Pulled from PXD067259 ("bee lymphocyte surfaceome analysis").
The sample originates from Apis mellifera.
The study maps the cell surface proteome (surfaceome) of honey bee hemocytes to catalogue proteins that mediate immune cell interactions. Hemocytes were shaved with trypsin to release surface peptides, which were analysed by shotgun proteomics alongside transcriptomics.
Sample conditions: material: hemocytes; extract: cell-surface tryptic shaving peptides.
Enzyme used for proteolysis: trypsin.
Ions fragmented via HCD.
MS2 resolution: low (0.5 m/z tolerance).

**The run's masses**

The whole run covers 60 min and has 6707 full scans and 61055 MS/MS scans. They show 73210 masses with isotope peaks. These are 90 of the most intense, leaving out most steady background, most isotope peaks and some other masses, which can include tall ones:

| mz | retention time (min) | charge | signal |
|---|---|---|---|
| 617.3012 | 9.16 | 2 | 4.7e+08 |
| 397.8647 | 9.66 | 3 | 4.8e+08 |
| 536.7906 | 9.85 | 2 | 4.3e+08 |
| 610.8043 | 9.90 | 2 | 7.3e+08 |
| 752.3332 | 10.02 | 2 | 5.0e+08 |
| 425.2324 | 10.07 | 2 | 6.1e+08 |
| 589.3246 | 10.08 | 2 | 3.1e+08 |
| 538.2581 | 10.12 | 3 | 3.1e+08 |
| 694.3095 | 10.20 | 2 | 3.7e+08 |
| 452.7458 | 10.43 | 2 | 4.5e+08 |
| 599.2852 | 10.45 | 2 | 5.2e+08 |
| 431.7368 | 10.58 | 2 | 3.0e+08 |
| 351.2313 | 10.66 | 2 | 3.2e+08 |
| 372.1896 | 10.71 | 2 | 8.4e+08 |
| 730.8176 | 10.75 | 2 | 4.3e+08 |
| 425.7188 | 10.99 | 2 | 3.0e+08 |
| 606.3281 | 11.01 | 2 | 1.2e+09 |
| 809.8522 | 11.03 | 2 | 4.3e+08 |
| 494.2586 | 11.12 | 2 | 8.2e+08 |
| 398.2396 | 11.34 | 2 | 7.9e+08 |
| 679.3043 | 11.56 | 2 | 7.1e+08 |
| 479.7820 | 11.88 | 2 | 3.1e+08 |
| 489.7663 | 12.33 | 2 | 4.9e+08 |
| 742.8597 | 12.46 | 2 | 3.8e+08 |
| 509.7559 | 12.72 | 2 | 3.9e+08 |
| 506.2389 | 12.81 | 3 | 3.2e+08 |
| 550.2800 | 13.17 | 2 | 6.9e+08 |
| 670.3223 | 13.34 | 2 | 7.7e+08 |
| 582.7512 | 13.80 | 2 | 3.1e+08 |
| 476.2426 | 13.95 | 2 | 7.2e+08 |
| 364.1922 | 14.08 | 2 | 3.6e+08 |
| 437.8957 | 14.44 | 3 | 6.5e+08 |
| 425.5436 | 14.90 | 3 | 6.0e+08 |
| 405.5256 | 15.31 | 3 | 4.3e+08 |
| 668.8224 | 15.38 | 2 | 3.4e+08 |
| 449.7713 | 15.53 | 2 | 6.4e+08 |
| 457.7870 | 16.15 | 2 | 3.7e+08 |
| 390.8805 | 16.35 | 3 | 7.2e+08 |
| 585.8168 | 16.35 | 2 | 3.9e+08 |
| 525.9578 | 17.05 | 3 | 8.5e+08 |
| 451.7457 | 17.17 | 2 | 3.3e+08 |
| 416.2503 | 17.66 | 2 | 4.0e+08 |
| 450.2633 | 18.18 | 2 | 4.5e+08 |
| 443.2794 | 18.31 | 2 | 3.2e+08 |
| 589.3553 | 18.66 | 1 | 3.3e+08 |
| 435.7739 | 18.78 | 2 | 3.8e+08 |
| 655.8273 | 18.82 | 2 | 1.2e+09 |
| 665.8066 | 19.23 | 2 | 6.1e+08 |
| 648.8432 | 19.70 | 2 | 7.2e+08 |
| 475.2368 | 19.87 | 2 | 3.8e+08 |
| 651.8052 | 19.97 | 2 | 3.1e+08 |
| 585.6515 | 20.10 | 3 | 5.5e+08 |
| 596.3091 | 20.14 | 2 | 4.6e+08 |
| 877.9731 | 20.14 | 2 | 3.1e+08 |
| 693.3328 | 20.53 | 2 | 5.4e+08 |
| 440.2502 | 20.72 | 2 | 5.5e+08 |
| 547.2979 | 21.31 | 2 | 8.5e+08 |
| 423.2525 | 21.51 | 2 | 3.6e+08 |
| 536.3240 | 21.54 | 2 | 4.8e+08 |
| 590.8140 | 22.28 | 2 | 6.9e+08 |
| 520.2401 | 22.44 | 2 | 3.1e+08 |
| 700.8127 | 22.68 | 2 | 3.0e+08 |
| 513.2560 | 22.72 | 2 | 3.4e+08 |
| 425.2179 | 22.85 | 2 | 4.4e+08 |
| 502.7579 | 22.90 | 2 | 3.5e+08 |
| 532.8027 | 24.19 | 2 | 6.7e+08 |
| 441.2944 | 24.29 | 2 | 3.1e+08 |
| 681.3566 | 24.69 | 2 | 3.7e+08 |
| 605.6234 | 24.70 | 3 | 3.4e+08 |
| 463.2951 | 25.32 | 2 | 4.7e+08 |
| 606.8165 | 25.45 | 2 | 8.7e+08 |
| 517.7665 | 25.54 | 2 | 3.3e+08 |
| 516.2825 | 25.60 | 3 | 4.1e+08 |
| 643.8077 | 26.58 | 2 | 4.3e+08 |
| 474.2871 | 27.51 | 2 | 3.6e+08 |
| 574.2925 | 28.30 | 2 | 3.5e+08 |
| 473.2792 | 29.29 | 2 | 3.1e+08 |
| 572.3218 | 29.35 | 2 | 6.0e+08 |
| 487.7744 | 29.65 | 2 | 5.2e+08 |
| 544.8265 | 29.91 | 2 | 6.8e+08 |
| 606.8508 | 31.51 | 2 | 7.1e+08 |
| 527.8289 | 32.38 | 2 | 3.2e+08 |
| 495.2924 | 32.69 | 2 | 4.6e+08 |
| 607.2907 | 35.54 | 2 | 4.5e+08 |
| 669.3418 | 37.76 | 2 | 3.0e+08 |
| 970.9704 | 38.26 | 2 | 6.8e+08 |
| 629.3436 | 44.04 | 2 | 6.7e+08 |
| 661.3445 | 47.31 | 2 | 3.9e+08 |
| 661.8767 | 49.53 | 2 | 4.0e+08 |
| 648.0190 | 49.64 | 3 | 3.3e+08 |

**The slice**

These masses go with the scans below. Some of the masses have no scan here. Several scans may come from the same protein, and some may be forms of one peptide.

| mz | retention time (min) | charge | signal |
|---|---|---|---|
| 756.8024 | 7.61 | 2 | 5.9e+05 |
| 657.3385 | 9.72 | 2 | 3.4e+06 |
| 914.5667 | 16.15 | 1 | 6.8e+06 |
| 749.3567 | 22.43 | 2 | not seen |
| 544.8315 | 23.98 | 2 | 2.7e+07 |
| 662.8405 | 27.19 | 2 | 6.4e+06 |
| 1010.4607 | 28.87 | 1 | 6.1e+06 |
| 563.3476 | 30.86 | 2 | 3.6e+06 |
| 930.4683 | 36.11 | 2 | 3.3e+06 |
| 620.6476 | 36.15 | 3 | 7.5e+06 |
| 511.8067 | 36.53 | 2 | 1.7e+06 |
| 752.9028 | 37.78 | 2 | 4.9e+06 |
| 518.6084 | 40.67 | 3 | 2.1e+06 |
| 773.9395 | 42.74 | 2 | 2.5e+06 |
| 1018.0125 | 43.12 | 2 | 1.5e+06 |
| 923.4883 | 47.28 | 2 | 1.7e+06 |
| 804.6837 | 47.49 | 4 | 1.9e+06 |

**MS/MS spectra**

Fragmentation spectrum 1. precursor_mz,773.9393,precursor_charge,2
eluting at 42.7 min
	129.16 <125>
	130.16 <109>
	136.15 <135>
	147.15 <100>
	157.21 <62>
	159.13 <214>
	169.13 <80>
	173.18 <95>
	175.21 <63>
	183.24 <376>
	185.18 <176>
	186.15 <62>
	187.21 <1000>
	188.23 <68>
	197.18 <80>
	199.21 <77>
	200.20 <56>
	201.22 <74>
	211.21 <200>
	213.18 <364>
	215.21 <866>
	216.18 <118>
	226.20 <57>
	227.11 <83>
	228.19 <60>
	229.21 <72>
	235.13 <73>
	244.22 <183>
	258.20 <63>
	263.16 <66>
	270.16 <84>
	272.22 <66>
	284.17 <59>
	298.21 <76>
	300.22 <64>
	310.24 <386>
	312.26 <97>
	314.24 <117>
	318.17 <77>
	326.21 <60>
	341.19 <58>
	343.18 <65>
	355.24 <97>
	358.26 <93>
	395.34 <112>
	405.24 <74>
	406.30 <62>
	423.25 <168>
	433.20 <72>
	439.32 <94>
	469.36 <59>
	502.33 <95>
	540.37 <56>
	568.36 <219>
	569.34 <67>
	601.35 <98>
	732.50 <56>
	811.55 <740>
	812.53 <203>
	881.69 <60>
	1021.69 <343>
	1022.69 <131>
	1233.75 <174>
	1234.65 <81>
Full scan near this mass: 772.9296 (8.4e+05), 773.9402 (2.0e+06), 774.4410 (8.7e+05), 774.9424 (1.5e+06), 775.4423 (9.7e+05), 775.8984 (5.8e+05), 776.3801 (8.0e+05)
Leading candidate: TIVPDPIPIVEEPK
Confidence: high
Ions assigned: 147.15 = y1, 244.22 = y2, 502.33 = y4, 601.35 = y5, 811.55 = y7, 1021.69 = y9, 1233.75 = y11, 215.21 = b2, 314.24 = b3, 129.16 = y1-18, 226.20 = y2-18, 227.11 = y2-17, 355.24 = y3-18, 197.18 = b2-18, 187.21 = a2, 812.53 = y7 isotope, 1022.69 = y9 isotope, 1234.65 = y11 isotope

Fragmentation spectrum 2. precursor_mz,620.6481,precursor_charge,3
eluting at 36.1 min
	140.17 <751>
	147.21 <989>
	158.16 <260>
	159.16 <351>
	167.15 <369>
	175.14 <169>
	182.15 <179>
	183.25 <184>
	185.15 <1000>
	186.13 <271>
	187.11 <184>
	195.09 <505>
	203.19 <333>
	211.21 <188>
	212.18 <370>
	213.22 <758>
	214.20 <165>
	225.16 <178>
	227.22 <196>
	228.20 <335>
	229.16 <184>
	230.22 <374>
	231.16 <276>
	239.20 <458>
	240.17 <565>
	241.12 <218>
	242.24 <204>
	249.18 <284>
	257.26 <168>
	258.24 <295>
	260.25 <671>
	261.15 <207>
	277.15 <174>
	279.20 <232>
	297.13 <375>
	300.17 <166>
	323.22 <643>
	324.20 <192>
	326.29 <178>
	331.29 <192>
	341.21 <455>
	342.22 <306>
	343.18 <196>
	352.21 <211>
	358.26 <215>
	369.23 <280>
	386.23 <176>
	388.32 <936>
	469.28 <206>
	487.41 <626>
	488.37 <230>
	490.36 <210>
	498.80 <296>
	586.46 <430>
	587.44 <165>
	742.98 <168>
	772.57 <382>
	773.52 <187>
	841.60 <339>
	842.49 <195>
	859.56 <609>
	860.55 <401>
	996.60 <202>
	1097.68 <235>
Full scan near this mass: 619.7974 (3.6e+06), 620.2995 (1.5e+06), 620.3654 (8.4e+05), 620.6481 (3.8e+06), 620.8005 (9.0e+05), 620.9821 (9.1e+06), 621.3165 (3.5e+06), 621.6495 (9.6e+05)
Leading candidate: ETQQEFTHSWVVGALK
Confidence: high
Ions assigned: 147.21 = y1, 260.25 = y2, 331.29 = y3, 388.32 = y4, 487.41 = y5, 586.46 = y6, 772.57 = y7, 859.56 = y8, 996.60 = y9, 498.80 = y9^2+, 1097.68 = y10, 341.21 = b3-18, 203.19 = a2, 469.28 = b4-18 or y5-18, 159.16 = imm. W, 488.37 = y5 isotope, 587.44 = y6 isotope, 773.52 = y7 isotope, 860.55 = y8 isotope

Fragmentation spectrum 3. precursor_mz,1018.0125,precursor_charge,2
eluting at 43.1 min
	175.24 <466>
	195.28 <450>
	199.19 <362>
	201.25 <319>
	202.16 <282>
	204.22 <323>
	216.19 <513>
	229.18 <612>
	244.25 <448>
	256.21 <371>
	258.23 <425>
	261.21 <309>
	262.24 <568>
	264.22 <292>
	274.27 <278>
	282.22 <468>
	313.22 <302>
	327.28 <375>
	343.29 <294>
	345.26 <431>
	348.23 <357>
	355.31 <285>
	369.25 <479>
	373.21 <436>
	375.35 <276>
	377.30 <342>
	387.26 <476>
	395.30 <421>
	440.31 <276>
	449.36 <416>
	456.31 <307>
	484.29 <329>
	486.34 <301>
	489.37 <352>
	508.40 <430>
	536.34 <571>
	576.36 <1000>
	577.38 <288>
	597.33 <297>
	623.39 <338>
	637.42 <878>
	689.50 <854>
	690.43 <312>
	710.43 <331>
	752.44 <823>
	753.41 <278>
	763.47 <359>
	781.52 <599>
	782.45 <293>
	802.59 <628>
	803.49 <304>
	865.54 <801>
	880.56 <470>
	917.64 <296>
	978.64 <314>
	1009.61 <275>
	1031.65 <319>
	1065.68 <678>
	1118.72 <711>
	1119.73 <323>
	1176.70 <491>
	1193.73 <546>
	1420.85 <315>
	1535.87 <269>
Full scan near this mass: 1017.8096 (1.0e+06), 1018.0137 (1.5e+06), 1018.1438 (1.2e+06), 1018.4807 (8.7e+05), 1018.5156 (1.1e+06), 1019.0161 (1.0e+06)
Leading candidate: LDTGVENIQSIIDTSTSNK
Confidence: high
Ions assigned: 261.21 = y2, 348.23 = y3, 449.36 = y4, 536.34 = y5, 637.42 = y6, 752.44 = y7, 865.54 = y8, 978.64 = y9, 1065.68 = y10, 1193.73 = y11, 1420.85 = y13, 229.18 = b2, 387.26 = b4, 486.34 = b5, 369.25 = b4-18, 597.33 = b6-18, 201.25 = a2, 753.41 = y7 isotope

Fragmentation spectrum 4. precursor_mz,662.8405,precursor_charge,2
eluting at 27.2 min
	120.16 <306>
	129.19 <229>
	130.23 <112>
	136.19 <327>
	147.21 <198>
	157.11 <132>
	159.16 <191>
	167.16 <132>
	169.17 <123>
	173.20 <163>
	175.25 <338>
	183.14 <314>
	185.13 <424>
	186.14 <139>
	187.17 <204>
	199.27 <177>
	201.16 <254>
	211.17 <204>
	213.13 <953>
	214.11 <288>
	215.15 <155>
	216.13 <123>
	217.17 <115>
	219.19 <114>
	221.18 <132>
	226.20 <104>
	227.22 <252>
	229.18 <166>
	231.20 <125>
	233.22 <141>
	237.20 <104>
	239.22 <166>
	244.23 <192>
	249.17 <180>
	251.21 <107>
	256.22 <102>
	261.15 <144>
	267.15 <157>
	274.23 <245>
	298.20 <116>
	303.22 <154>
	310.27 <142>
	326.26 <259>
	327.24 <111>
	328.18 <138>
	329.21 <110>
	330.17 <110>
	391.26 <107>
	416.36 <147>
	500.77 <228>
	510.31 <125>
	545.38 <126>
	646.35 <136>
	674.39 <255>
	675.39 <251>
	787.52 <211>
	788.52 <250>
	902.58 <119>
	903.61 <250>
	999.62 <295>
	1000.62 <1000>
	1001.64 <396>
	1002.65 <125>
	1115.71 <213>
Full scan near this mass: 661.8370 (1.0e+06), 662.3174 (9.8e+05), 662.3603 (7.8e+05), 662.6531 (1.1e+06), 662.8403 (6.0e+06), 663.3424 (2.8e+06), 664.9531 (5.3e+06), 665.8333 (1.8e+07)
Leading candidate: LPDPDIEEIQR
Confidence: high
Ions assigned: 175.25 = y1, 303.22 = y2, 416.36 = y3, 545.38 = y4, 674.39 = y5, 787.52 = y6, 902.58 = y7, 999.62 = y8, 211.17 = b2, 326.26 = b3, 157.11 = y1-18, 183.14 = a2, 298.20 = a3, 510.31 = a5

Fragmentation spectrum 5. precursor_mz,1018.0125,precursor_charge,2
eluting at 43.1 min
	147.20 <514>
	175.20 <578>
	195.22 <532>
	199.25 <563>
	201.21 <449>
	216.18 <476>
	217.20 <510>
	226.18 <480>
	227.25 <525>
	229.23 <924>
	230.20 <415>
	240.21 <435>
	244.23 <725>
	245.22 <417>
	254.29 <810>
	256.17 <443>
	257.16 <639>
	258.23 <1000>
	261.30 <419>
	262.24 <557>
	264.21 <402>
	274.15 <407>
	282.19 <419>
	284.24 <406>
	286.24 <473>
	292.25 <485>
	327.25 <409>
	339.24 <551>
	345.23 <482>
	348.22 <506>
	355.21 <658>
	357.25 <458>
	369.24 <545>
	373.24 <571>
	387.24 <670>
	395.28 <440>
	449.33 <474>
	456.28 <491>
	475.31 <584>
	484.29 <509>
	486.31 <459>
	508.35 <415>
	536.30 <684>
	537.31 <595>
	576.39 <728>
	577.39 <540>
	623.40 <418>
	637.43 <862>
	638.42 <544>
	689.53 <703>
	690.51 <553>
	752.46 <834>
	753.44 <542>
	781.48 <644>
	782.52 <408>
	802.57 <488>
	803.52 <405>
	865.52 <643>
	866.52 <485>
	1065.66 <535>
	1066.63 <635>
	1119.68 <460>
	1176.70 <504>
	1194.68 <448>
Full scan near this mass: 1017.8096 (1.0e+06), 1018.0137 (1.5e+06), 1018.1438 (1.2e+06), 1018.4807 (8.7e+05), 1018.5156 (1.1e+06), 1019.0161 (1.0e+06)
The same precursor as scan 3 and at about the same time. Shared peaks include that scan's y2, y3, y4, y5, y6, y7, y8 and y10.
Leading candidate: LDTGVENIQSIIDTSTSNK
Confidence: high
Ions assigned: 147.20 = y1, 261.30 = y2, 348.22 = y3, 449.33 = y4, 536.30 = y5, 637.43 = y6, 752.46 = y7, 865.52 = y8, 1065.66 = y10, 229.23 = b2, 387.24 = b4, 486.31 = b5, 369.24 = b4-18, 201.21 = a2

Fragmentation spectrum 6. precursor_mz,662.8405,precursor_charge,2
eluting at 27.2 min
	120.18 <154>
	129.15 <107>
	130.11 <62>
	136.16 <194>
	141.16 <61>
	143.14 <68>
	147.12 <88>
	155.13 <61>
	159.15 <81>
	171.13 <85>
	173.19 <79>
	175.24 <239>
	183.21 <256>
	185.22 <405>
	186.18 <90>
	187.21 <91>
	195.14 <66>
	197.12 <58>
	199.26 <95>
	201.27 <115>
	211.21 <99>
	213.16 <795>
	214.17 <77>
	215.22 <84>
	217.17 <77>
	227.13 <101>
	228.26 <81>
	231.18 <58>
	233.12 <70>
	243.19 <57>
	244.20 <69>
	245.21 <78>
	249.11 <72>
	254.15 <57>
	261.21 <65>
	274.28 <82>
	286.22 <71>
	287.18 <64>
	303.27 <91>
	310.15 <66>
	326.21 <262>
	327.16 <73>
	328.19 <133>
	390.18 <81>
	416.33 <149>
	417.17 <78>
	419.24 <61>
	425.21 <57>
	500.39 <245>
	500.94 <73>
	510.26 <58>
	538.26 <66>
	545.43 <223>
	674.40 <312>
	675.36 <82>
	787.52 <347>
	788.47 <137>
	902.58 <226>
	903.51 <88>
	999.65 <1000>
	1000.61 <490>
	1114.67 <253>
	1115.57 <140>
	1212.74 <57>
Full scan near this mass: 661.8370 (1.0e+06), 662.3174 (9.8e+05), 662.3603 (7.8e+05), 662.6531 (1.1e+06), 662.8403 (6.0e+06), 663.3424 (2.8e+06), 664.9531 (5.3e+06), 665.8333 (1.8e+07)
Same precursor as scan 4 and at about the same time. The peaks in common include scan 4's y1, y2, y3, y4, y5, y6, y7 and y8.
Leading candidate: LPDPDIEEIQR
Confidence: high
Ions assigned: 175.24 = y1, 303.27 = y2, 416.33 = y3, 545.43 = y4, 674.40 = y5, 787.52 = y6, 902.58 = y7, 999.65 = y8, 500.39 = y8^2+, 1114.67 = y9, 211.21 = b2, 326.21 = b3, 538.26 = b5, 286.22 = y2-17, 183.21 = a2, 510.26 = a5, 675.36 = y5 isotope, 788.47 = y6 isotope, 903.51 = y7 isotope, 1000.61 = y8 isotope, 1115.57 = y9 isotope

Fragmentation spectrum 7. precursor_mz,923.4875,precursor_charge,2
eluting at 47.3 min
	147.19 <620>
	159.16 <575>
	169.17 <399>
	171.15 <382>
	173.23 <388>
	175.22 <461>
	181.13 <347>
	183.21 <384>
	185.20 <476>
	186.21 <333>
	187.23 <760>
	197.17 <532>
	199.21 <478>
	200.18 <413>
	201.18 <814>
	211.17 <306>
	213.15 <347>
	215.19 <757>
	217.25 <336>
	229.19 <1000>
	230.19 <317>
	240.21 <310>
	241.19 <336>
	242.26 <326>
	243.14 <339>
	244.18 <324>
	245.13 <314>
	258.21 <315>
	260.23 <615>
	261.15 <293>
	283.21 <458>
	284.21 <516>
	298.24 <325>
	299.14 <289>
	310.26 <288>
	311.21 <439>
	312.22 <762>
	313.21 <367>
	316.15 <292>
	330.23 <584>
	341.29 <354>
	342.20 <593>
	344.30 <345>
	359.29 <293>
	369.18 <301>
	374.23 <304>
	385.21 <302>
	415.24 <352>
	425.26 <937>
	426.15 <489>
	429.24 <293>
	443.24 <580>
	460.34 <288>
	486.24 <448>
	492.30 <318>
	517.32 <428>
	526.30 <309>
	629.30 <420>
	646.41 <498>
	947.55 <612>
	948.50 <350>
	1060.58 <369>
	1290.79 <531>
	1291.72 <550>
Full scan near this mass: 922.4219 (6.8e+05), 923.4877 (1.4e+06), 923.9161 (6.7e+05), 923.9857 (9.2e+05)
Leading candidate: IDLTITEIGEDEGSIIK
Confidence: high
Ions assigned: 147.19 = y1, 260.23 = y2, 460.34 = y4, 517.32 = y5, 646.41 = y6, 947.55 = y9, 1060.58 = y10, 1290.79 = y12, 229.19 = b2, 342.20 = b3, 443.24 = b4, 211.17 = b2-18, 425.26 = b4-18, 201.18 = a2, 948.50 = y9 isotope

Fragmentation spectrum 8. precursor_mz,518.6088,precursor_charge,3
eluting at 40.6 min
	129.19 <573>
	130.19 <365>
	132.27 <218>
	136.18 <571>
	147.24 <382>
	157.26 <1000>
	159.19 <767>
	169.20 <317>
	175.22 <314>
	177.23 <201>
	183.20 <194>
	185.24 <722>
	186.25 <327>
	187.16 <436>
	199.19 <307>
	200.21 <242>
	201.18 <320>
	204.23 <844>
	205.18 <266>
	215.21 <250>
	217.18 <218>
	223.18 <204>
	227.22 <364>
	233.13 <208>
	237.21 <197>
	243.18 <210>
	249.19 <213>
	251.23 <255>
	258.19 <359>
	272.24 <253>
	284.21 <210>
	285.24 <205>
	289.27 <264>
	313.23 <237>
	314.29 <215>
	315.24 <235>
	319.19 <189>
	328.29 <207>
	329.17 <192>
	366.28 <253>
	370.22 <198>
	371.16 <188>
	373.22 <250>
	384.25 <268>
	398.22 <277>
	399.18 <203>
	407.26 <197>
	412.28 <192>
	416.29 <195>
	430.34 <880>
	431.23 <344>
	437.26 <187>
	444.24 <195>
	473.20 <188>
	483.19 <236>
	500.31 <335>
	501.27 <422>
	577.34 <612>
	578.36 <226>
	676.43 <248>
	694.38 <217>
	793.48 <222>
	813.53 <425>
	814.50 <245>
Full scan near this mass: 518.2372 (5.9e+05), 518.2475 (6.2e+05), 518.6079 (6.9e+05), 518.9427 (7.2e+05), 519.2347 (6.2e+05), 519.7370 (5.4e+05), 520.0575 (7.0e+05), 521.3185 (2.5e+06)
Leading candidate: LAAGEWIHVFPEGK
Confidence: high
Ions assigned: 147.24 = y1, 204.23 = y2, 430.34 = y4, 577.34 = y5, 289.27 = y5^2+, 676.43 = y6, 813.53 = y7, 407.26 = y7^2+, 185.24 = b2, 313.23 = b4, 129.19 = y1-18, 315.24 = y3-18, 412.28 = y4-18, 157.26 = a2, 159.19 = imm. W, 431.23 = y4 isotope, 578.36 = y5 isotope, 814.50 = y7 isotope

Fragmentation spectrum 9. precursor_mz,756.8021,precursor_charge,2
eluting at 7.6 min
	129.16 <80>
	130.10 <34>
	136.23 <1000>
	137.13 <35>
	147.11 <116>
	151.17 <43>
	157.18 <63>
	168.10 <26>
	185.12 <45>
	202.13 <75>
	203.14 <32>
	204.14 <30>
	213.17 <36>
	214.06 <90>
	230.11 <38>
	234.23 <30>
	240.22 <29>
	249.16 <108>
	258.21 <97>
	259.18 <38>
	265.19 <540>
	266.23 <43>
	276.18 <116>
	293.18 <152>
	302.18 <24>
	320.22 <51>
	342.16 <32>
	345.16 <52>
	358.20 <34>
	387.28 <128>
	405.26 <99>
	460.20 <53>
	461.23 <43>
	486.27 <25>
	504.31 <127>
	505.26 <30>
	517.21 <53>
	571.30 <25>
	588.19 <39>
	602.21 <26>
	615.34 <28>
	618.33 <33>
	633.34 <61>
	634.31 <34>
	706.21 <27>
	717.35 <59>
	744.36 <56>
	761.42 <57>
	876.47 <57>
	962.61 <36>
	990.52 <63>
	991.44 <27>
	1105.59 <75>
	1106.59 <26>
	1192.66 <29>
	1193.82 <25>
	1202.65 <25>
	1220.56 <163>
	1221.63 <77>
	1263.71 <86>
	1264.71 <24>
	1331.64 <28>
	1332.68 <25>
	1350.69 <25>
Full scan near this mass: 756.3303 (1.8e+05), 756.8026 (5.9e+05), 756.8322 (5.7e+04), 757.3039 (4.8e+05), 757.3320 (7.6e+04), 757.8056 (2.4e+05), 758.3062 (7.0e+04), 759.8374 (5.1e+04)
Leading candidate: YEDDNDQEVEEK
Confidence: high
Ions assigned: 147.11 = y1, 276.18 = y2, 405.26 = y3, 504.31 = y4, 633.34 = y5, 761.42 = y6, 876.47 = y7, 990.52 = y8, 1105.59 = y9, 1220.56 = y10, 293.18 = b2, 129.16 = y1-18, 258.21 = y2-18, 387.28 = y3-18, 486.27 = y4-18, 615.34 = y5-18, 744.36 = y6-17, 1331.64 = y11-18, 265.19 = a2, 1106.59 = y9 isotope, 1221.63 = y10 isotope, 1332.68 = y11-18 isotope

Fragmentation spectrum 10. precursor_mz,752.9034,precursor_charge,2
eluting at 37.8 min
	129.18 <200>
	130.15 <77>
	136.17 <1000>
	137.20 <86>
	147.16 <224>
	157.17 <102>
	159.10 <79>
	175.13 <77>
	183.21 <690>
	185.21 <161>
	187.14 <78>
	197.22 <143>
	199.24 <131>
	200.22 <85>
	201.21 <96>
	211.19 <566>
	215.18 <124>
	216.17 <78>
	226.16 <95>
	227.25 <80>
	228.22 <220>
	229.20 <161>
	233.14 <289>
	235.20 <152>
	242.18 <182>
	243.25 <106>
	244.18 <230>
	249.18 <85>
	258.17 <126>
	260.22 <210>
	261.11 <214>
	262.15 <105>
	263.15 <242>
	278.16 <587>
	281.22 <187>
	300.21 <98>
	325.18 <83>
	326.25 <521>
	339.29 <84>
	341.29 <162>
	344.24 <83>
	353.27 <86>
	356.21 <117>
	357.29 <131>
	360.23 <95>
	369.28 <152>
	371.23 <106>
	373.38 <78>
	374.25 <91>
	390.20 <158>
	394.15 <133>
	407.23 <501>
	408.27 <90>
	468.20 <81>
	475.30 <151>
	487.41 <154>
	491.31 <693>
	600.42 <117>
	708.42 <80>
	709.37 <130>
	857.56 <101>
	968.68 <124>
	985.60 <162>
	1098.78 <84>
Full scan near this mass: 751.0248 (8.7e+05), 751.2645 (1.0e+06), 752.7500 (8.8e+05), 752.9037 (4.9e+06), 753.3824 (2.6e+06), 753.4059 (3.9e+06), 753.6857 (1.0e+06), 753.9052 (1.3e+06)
Leading candidate: YNEIQEQLNILK
Confidence: high
Ions assigned: 147.16 = y1, 260.22 = y2, 373.38 = y3, 487.41 = y4, 600.42 = y5, 857.56 = y7, 985.60 = y8, 1098.78 = y9, 278.16 = b2, 407.23 = b3, 129.18 = y1-18, 242.18 = y2-18, 261.11 = b2-17, 390.20 = b3-17, 408.27 = b3 isotope

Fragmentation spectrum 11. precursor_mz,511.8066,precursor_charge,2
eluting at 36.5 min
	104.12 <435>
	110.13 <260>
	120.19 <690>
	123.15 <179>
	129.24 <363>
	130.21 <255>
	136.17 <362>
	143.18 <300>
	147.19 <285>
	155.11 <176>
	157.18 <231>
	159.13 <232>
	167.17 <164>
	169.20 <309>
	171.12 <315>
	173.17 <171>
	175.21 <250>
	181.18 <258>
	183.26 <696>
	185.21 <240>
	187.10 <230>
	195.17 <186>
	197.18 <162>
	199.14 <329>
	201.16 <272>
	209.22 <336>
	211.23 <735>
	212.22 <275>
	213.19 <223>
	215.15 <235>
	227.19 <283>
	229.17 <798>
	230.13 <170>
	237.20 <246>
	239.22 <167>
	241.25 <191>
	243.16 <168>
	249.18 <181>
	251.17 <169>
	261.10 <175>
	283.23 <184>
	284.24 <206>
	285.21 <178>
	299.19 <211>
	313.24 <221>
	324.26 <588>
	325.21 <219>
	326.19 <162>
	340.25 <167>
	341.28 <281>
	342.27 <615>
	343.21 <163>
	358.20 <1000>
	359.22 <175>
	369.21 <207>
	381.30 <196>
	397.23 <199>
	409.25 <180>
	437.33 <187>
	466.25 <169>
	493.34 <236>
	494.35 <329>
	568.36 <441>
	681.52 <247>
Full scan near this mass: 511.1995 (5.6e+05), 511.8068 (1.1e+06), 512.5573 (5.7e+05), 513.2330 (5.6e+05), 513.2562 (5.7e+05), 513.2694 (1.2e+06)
Leading candidate: MPLLPLPNK
Confidence: high
Ions assigned: 147.19 = y1, 261.10 = y2, 358.20 = y3, 568.36 = y5, 681.52 = y6, 229.17 = b2, 342.27 = b3, 129.24 = y1-18, 243.16 = y2-18, 340.25 = y3-18, 211.23 = b2-18, 324.26 = b3-18, 437.33 = b4-18, 201.16 = a2, 341.28 = y3-17 or y6^2+, 359.22 = y3 isotope

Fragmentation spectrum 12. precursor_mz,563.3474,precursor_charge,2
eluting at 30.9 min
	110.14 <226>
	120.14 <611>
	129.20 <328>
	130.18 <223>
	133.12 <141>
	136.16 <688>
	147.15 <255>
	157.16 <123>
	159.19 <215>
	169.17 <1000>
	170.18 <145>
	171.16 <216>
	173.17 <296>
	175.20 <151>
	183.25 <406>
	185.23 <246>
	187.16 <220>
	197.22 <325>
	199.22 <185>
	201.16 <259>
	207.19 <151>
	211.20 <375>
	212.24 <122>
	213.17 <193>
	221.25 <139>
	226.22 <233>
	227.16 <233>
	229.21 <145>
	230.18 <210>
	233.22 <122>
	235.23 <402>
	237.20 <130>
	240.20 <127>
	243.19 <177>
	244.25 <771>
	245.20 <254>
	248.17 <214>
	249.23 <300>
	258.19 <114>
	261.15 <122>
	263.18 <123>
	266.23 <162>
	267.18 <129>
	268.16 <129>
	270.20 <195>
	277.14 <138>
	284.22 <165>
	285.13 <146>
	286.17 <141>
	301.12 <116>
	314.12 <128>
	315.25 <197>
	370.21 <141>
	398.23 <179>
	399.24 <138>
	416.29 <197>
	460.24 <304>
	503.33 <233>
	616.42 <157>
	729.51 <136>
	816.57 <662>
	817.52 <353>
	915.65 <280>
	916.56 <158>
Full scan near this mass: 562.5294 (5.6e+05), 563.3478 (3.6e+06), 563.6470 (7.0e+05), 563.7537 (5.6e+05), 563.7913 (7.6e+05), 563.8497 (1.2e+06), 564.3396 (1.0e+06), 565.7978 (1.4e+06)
Leading candidate: LPVSLISTAPK
Confidence: high
Ions assigned: 147.15 = y1, 244.25 = y2, 315.25 = y3, 416.29 = y4, 503.33 = y5, 616.42 = y6, 729.51 = y7, 816.57 = y8, 915.65 = y9, 211.20 = b2, 129.20 = y1-18, 226.22 = y2-18, 183.25 = a2, 817.52 = y8 isotope, 916.56 = y9 isotope

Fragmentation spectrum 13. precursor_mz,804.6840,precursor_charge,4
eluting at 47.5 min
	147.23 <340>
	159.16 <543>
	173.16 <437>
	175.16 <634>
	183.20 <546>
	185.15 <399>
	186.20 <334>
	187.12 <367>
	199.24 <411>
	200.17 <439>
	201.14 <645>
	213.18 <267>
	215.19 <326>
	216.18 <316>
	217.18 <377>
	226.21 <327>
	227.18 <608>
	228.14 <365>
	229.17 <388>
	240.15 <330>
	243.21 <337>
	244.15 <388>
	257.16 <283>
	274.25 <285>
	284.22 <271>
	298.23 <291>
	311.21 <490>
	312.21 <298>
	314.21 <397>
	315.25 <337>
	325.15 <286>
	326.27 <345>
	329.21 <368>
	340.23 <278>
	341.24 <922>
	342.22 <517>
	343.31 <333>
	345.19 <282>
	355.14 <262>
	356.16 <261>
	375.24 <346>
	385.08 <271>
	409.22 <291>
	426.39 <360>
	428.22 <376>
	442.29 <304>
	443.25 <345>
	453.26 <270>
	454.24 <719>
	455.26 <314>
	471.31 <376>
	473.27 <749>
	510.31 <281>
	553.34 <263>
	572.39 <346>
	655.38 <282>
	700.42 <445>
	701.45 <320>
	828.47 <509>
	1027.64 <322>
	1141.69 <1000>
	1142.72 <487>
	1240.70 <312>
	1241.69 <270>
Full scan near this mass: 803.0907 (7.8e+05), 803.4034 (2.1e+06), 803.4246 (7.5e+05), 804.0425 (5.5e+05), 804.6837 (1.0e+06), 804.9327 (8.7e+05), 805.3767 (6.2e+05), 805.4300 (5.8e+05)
Leading candidate: not identified

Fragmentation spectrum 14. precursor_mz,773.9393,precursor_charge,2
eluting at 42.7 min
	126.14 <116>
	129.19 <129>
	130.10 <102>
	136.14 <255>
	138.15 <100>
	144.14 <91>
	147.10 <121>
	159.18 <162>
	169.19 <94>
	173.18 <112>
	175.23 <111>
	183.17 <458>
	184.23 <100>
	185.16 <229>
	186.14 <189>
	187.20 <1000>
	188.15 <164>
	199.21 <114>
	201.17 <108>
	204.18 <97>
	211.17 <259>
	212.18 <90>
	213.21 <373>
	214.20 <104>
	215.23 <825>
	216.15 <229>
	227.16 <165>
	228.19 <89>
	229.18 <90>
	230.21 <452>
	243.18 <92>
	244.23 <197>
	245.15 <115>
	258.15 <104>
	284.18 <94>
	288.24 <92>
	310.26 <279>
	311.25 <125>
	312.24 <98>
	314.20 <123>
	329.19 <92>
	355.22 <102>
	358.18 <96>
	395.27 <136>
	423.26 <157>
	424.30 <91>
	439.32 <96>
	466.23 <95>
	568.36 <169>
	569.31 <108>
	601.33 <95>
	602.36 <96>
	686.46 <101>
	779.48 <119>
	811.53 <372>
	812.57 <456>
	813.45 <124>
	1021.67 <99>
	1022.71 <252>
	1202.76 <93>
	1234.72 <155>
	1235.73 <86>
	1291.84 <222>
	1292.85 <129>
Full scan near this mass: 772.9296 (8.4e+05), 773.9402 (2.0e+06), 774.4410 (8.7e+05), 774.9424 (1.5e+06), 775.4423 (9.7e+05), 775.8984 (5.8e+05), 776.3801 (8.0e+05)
The same precursor as scan 1 and at about the same time. Shared peaks include that scan's b2, b3, y1, y2, y5, y7 and y9.
Leading candidate: TIVPDPIPIVEEPK
Confidence: high
Ions assigned: 147.10 = y1, 244.23 = y2, 601.33 = y5, 811.53 = y7, 1021.67 = y9, 215.23 = b2, 314.20 = b3, 129.19 = y1-18, 227.16 = y2-17, 355.22 = y3-18, 187.20 = a2

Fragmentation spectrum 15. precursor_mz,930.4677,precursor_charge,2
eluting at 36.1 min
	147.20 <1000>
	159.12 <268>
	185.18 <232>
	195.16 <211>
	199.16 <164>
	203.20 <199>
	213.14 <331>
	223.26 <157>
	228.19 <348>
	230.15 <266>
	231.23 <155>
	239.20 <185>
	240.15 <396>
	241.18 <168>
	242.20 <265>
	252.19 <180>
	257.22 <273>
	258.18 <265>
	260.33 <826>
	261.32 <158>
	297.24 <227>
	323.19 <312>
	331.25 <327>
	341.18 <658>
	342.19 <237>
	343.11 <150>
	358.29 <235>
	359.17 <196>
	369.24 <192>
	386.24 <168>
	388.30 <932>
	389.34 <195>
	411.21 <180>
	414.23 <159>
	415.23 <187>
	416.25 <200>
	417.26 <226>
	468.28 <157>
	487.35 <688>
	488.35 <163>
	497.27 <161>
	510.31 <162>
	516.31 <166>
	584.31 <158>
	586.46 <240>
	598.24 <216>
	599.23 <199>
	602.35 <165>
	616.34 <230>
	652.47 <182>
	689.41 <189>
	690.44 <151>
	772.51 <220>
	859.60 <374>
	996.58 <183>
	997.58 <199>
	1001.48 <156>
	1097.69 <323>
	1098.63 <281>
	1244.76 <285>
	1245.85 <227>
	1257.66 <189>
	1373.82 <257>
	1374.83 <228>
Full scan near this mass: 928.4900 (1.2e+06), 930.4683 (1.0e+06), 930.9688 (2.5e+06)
The same neutral mass as scan 2, in a different charge state and at about the same time. Shared peaks include scan 2's y1, y2, y4, y6, y7, y8, y9 and y10.
Leading candidate: ETQQEFTHSWVVGALK
Confidence: high
Ions assigned: 147.20 = y1, 260.33 = y2, 388.30 = y4, 586.46 = y6, 772.51 = y7, 859.60 = y8, 996.58 = y9, 1097.69 = y10, 1244.76 = y11, 1373.82 = y12, 616.34 = b5, 1001.48 = b8, 242.20 = y2-18, 213.14 = b2-18, 341.18 = b3-18, 598.24 = b5-18, 1257.66 = b10-17, 203.20 = a2, 331.25 = a3 or y3, 487.35 = y5 or b4, 159.12 = imm. W, 389.34 = y4 isotope, 1098.63 = y10 isotope, 1245.85 = y11 isotope, 1374.83 = y12 isotope

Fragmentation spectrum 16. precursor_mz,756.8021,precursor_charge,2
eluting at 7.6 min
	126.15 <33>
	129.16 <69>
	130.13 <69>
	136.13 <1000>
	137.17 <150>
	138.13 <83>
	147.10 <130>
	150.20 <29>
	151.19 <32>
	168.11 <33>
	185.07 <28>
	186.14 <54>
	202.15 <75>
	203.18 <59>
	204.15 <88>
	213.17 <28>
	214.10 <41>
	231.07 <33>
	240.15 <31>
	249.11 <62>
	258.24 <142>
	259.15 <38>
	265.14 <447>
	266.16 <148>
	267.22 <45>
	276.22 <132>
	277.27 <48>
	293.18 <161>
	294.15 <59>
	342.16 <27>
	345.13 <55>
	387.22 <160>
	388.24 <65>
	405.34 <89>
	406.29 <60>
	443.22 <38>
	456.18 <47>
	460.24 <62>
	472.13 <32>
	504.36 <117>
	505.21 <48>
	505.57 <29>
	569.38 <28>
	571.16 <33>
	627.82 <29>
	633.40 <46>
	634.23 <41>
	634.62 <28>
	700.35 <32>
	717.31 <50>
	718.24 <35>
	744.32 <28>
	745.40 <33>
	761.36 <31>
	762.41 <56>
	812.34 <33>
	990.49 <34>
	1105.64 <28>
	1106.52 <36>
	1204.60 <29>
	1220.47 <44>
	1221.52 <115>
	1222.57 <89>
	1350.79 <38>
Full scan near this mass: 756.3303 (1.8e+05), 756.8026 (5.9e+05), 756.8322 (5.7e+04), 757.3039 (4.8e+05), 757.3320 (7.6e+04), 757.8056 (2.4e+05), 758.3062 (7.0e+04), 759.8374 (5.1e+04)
Same precursor as scan 9 and at about the same time. The peaks in common include scan 9's y1, y2, y3, y4, y5, y6, y8 and y9.
Leading candidate: YEDDNDQEVEEK
Confidence: high
Ions assigned: 147.10 = y1, 276.22 = y2, 405.34 = y3, 504.36 = y4, 633.40 = y5, 761.36 = y6, 990.49 = y8, 1105.64 = y9, 293.18 = b2, 129.16 = y1-18, 258.24 = y2-18, 387.22 = y3-18, 744.32 = y6-17, 265.14 = a2

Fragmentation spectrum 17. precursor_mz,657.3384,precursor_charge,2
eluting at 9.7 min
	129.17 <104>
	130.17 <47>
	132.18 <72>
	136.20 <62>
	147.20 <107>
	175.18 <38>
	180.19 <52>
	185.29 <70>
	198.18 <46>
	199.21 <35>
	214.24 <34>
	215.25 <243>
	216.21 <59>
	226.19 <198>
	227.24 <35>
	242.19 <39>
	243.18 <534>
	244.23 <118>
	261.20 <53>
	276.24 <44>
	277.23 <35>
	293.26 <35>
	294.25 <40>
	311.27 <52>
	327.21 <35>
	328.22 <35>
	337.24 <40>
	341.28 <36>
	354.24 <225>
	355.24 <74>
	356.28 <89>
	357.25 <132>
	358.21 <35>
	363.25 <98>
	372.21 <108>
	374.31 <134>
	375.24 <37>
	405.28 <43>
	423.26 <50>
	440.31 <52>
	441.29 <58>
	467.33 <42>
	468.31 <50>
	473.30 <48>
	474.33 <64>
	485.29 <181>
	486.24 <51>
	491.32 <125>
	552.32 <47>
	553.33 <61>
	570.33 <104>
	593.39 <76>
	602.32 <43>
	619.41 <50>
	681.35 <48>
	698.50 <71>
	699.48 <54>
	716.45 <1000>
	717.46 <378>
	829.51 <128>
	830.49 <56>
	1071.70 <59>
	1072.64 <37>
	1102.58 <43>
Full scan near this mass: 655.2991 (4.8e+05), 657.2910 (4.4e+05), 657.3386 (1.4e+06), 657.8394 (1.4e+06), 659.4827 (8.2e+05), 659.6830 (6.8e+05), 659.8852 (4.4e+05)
Leading candidate: IENQIPQQSEK
Confidence: high
Ions assigned: 147.20 = y1, 276.24 = y2, 363.25 = y3, 491.32 = y4, 619.41 = y5, 716.45 = y6, 829.51 = y7, 1071.70 = y9, 243.18 = b2, 357.25 = b3, 485.29 = b4, 129.17 = y1-18, 473.30 = y4-18, 474.33 = y4-17, 602.32 = y5-17, 698.50 = y6-18, 226.19 = b2-17, 467.33 = b4-18, 468.31 = b4-17, 215.25 = a2, 570.33 = a5, 358.21 = b3 isotope, 486.24 = b4 isotope, 717.46 = y6 isotope, 830.49 = y7 isotope, 1072.64 = y9 isotope

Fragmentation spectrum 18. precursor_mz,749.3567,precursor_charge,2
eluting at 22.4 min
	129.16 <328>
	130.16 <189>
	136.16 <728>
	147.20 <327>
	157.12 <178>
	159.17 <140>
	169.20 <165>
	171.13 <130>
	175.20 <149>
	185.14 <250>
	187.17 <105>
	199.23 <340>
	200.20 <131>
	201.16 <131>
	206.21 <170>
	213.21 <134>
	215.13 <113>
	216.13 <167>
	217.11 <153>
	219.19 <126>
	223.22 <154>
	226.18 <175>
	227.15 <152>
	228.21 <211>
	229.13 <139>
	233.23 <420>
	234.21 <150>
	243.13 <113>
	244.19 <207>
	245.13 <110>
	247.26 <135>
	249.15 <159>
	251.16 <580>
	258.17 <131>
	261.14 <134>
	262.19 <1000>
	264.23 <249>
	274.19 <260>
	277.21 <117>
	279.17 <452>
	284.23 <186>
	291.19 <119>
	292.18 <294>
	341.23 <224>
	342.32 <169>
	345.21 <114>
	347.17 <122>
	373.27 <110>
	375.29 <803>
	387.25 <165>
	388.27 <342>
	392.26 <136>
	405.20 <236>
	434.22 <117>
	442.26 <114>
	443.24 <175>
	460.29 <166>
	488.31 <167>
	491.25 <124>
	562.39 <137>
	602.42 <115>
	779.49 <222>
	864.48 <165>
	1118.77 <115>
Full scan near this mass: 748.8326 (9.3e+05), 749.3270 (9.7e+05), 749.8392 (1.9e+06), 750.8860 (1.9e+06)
Leading candidate: YSEGPSSLDGLTGSK
Confidence: high
Ions assigned: 147.20 = y1, 291.19 = y3, 392.26 = y4, 562.39 = y6, 251.16 = b2, 129.16 = y1-18, 216.13 = y2-18, 274.19 = y3-17, 488.31 = y5-17, 233.23 = b2-18, 223.22 = a2

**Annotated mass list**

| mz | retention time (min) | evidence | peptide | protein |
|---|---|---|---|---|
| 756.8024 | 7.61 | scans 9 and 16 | YEDDNDQEVEEK | U1 small nuclear ribonucleoprotein 70 kDa (A0A7M7GLB6) |
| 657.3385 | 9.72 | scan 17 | IENQIPQQSEK | non-specific serine/threonine protein kinase (A0A7M7LPB3) |
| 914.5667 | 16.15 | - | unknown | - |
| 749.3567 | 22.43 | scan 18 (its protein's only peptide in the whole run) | YSEGPSSLDGLTGSK | Zinc finger protein 717 isoform X1 (A0A7M7M0G0) (rests on one peptide) |
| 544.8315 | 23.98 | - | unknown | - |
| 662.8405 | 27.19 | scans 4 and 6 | LPDPDIEEIQR | U1 small nuclear ribonucleoprotein 70 kDa (A0A7M7GLB6) |
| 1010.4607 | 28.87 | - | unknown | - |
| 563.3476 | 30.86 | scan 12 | LPVSLISTAPK | non-specific serine/threonine protein kinase (A0A7M7LPB3) |
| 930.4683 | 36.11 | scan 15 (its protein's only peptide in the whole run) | ETQQEFTHSWVVGALK | Uncharacterized protein LOC725324 isoform X1 (A0A7M7FZG2) (rests on one peptide) |
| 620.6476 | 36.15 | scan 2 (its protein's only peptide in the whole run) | ETQQEFTHSWVVGALK | Uncharacterized protein LOC725324 isoform X1 (A0A7M7FZG2) (rests on one peptide) |
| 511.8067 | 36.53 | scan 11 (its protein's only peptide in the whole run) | MPLLPLPNK | Cyclin-dependent kinase 12 (A0A7M7GRL5) (rests on one peptide) |
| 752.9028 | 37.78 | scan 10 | YNEIQEQLNILK | Protein claret segregational (A0A7M7FZ23) |
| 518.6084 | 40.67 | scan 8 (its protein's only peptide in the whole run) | LAAGEWIHVFPEGK | Tafazzin family protein (A0A7M7LSY1) (rests on one peptide) |
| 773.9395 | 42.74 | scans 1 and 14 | TIVPDPIPIVEEPK | Serine/threonine-protein phosphatase 4 regulatory subunit 2 (A0A7M7GAY1) |
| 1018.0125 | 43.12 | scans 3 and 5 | LDTGVENIQSIIDTSTSNK | Serine/threonine-protein phosphatase 4 regulatory subunit 2 (A0A7M7GAY1) |
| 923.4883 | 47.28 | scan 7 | IDLTITEIGEDEGSIIK | Serine/threonine-protein phosphatase 4 regulatory subunit 2 (A0A7M7GAY1) |
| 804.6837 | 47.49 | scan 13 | unknown | - |

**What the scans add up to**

- Scans 1, 3, 5, 7 and 14: 3 peptides of Serine/threonine-protein phosphatase 4 regulatory subunit 2 (727222, A0A7M7GAY1). These scans cover residues 393-411 and 495-525 of its 636 residues.
- Scans 4, 6, 9 and 16: 2 peptides of U1 small nuclear ribonucleoprotein 70 kDa (551391, A0A7M7GLB6). These scans cover residues 298-308 and 401-412 of its 434 residues.
- Scans 12 and 17: 2 peptides of non-specific serine/threonine protein kinase (724672, A0A7M7LPB3). These scans cover residues 289-299 and 403-413 of its 638 residues.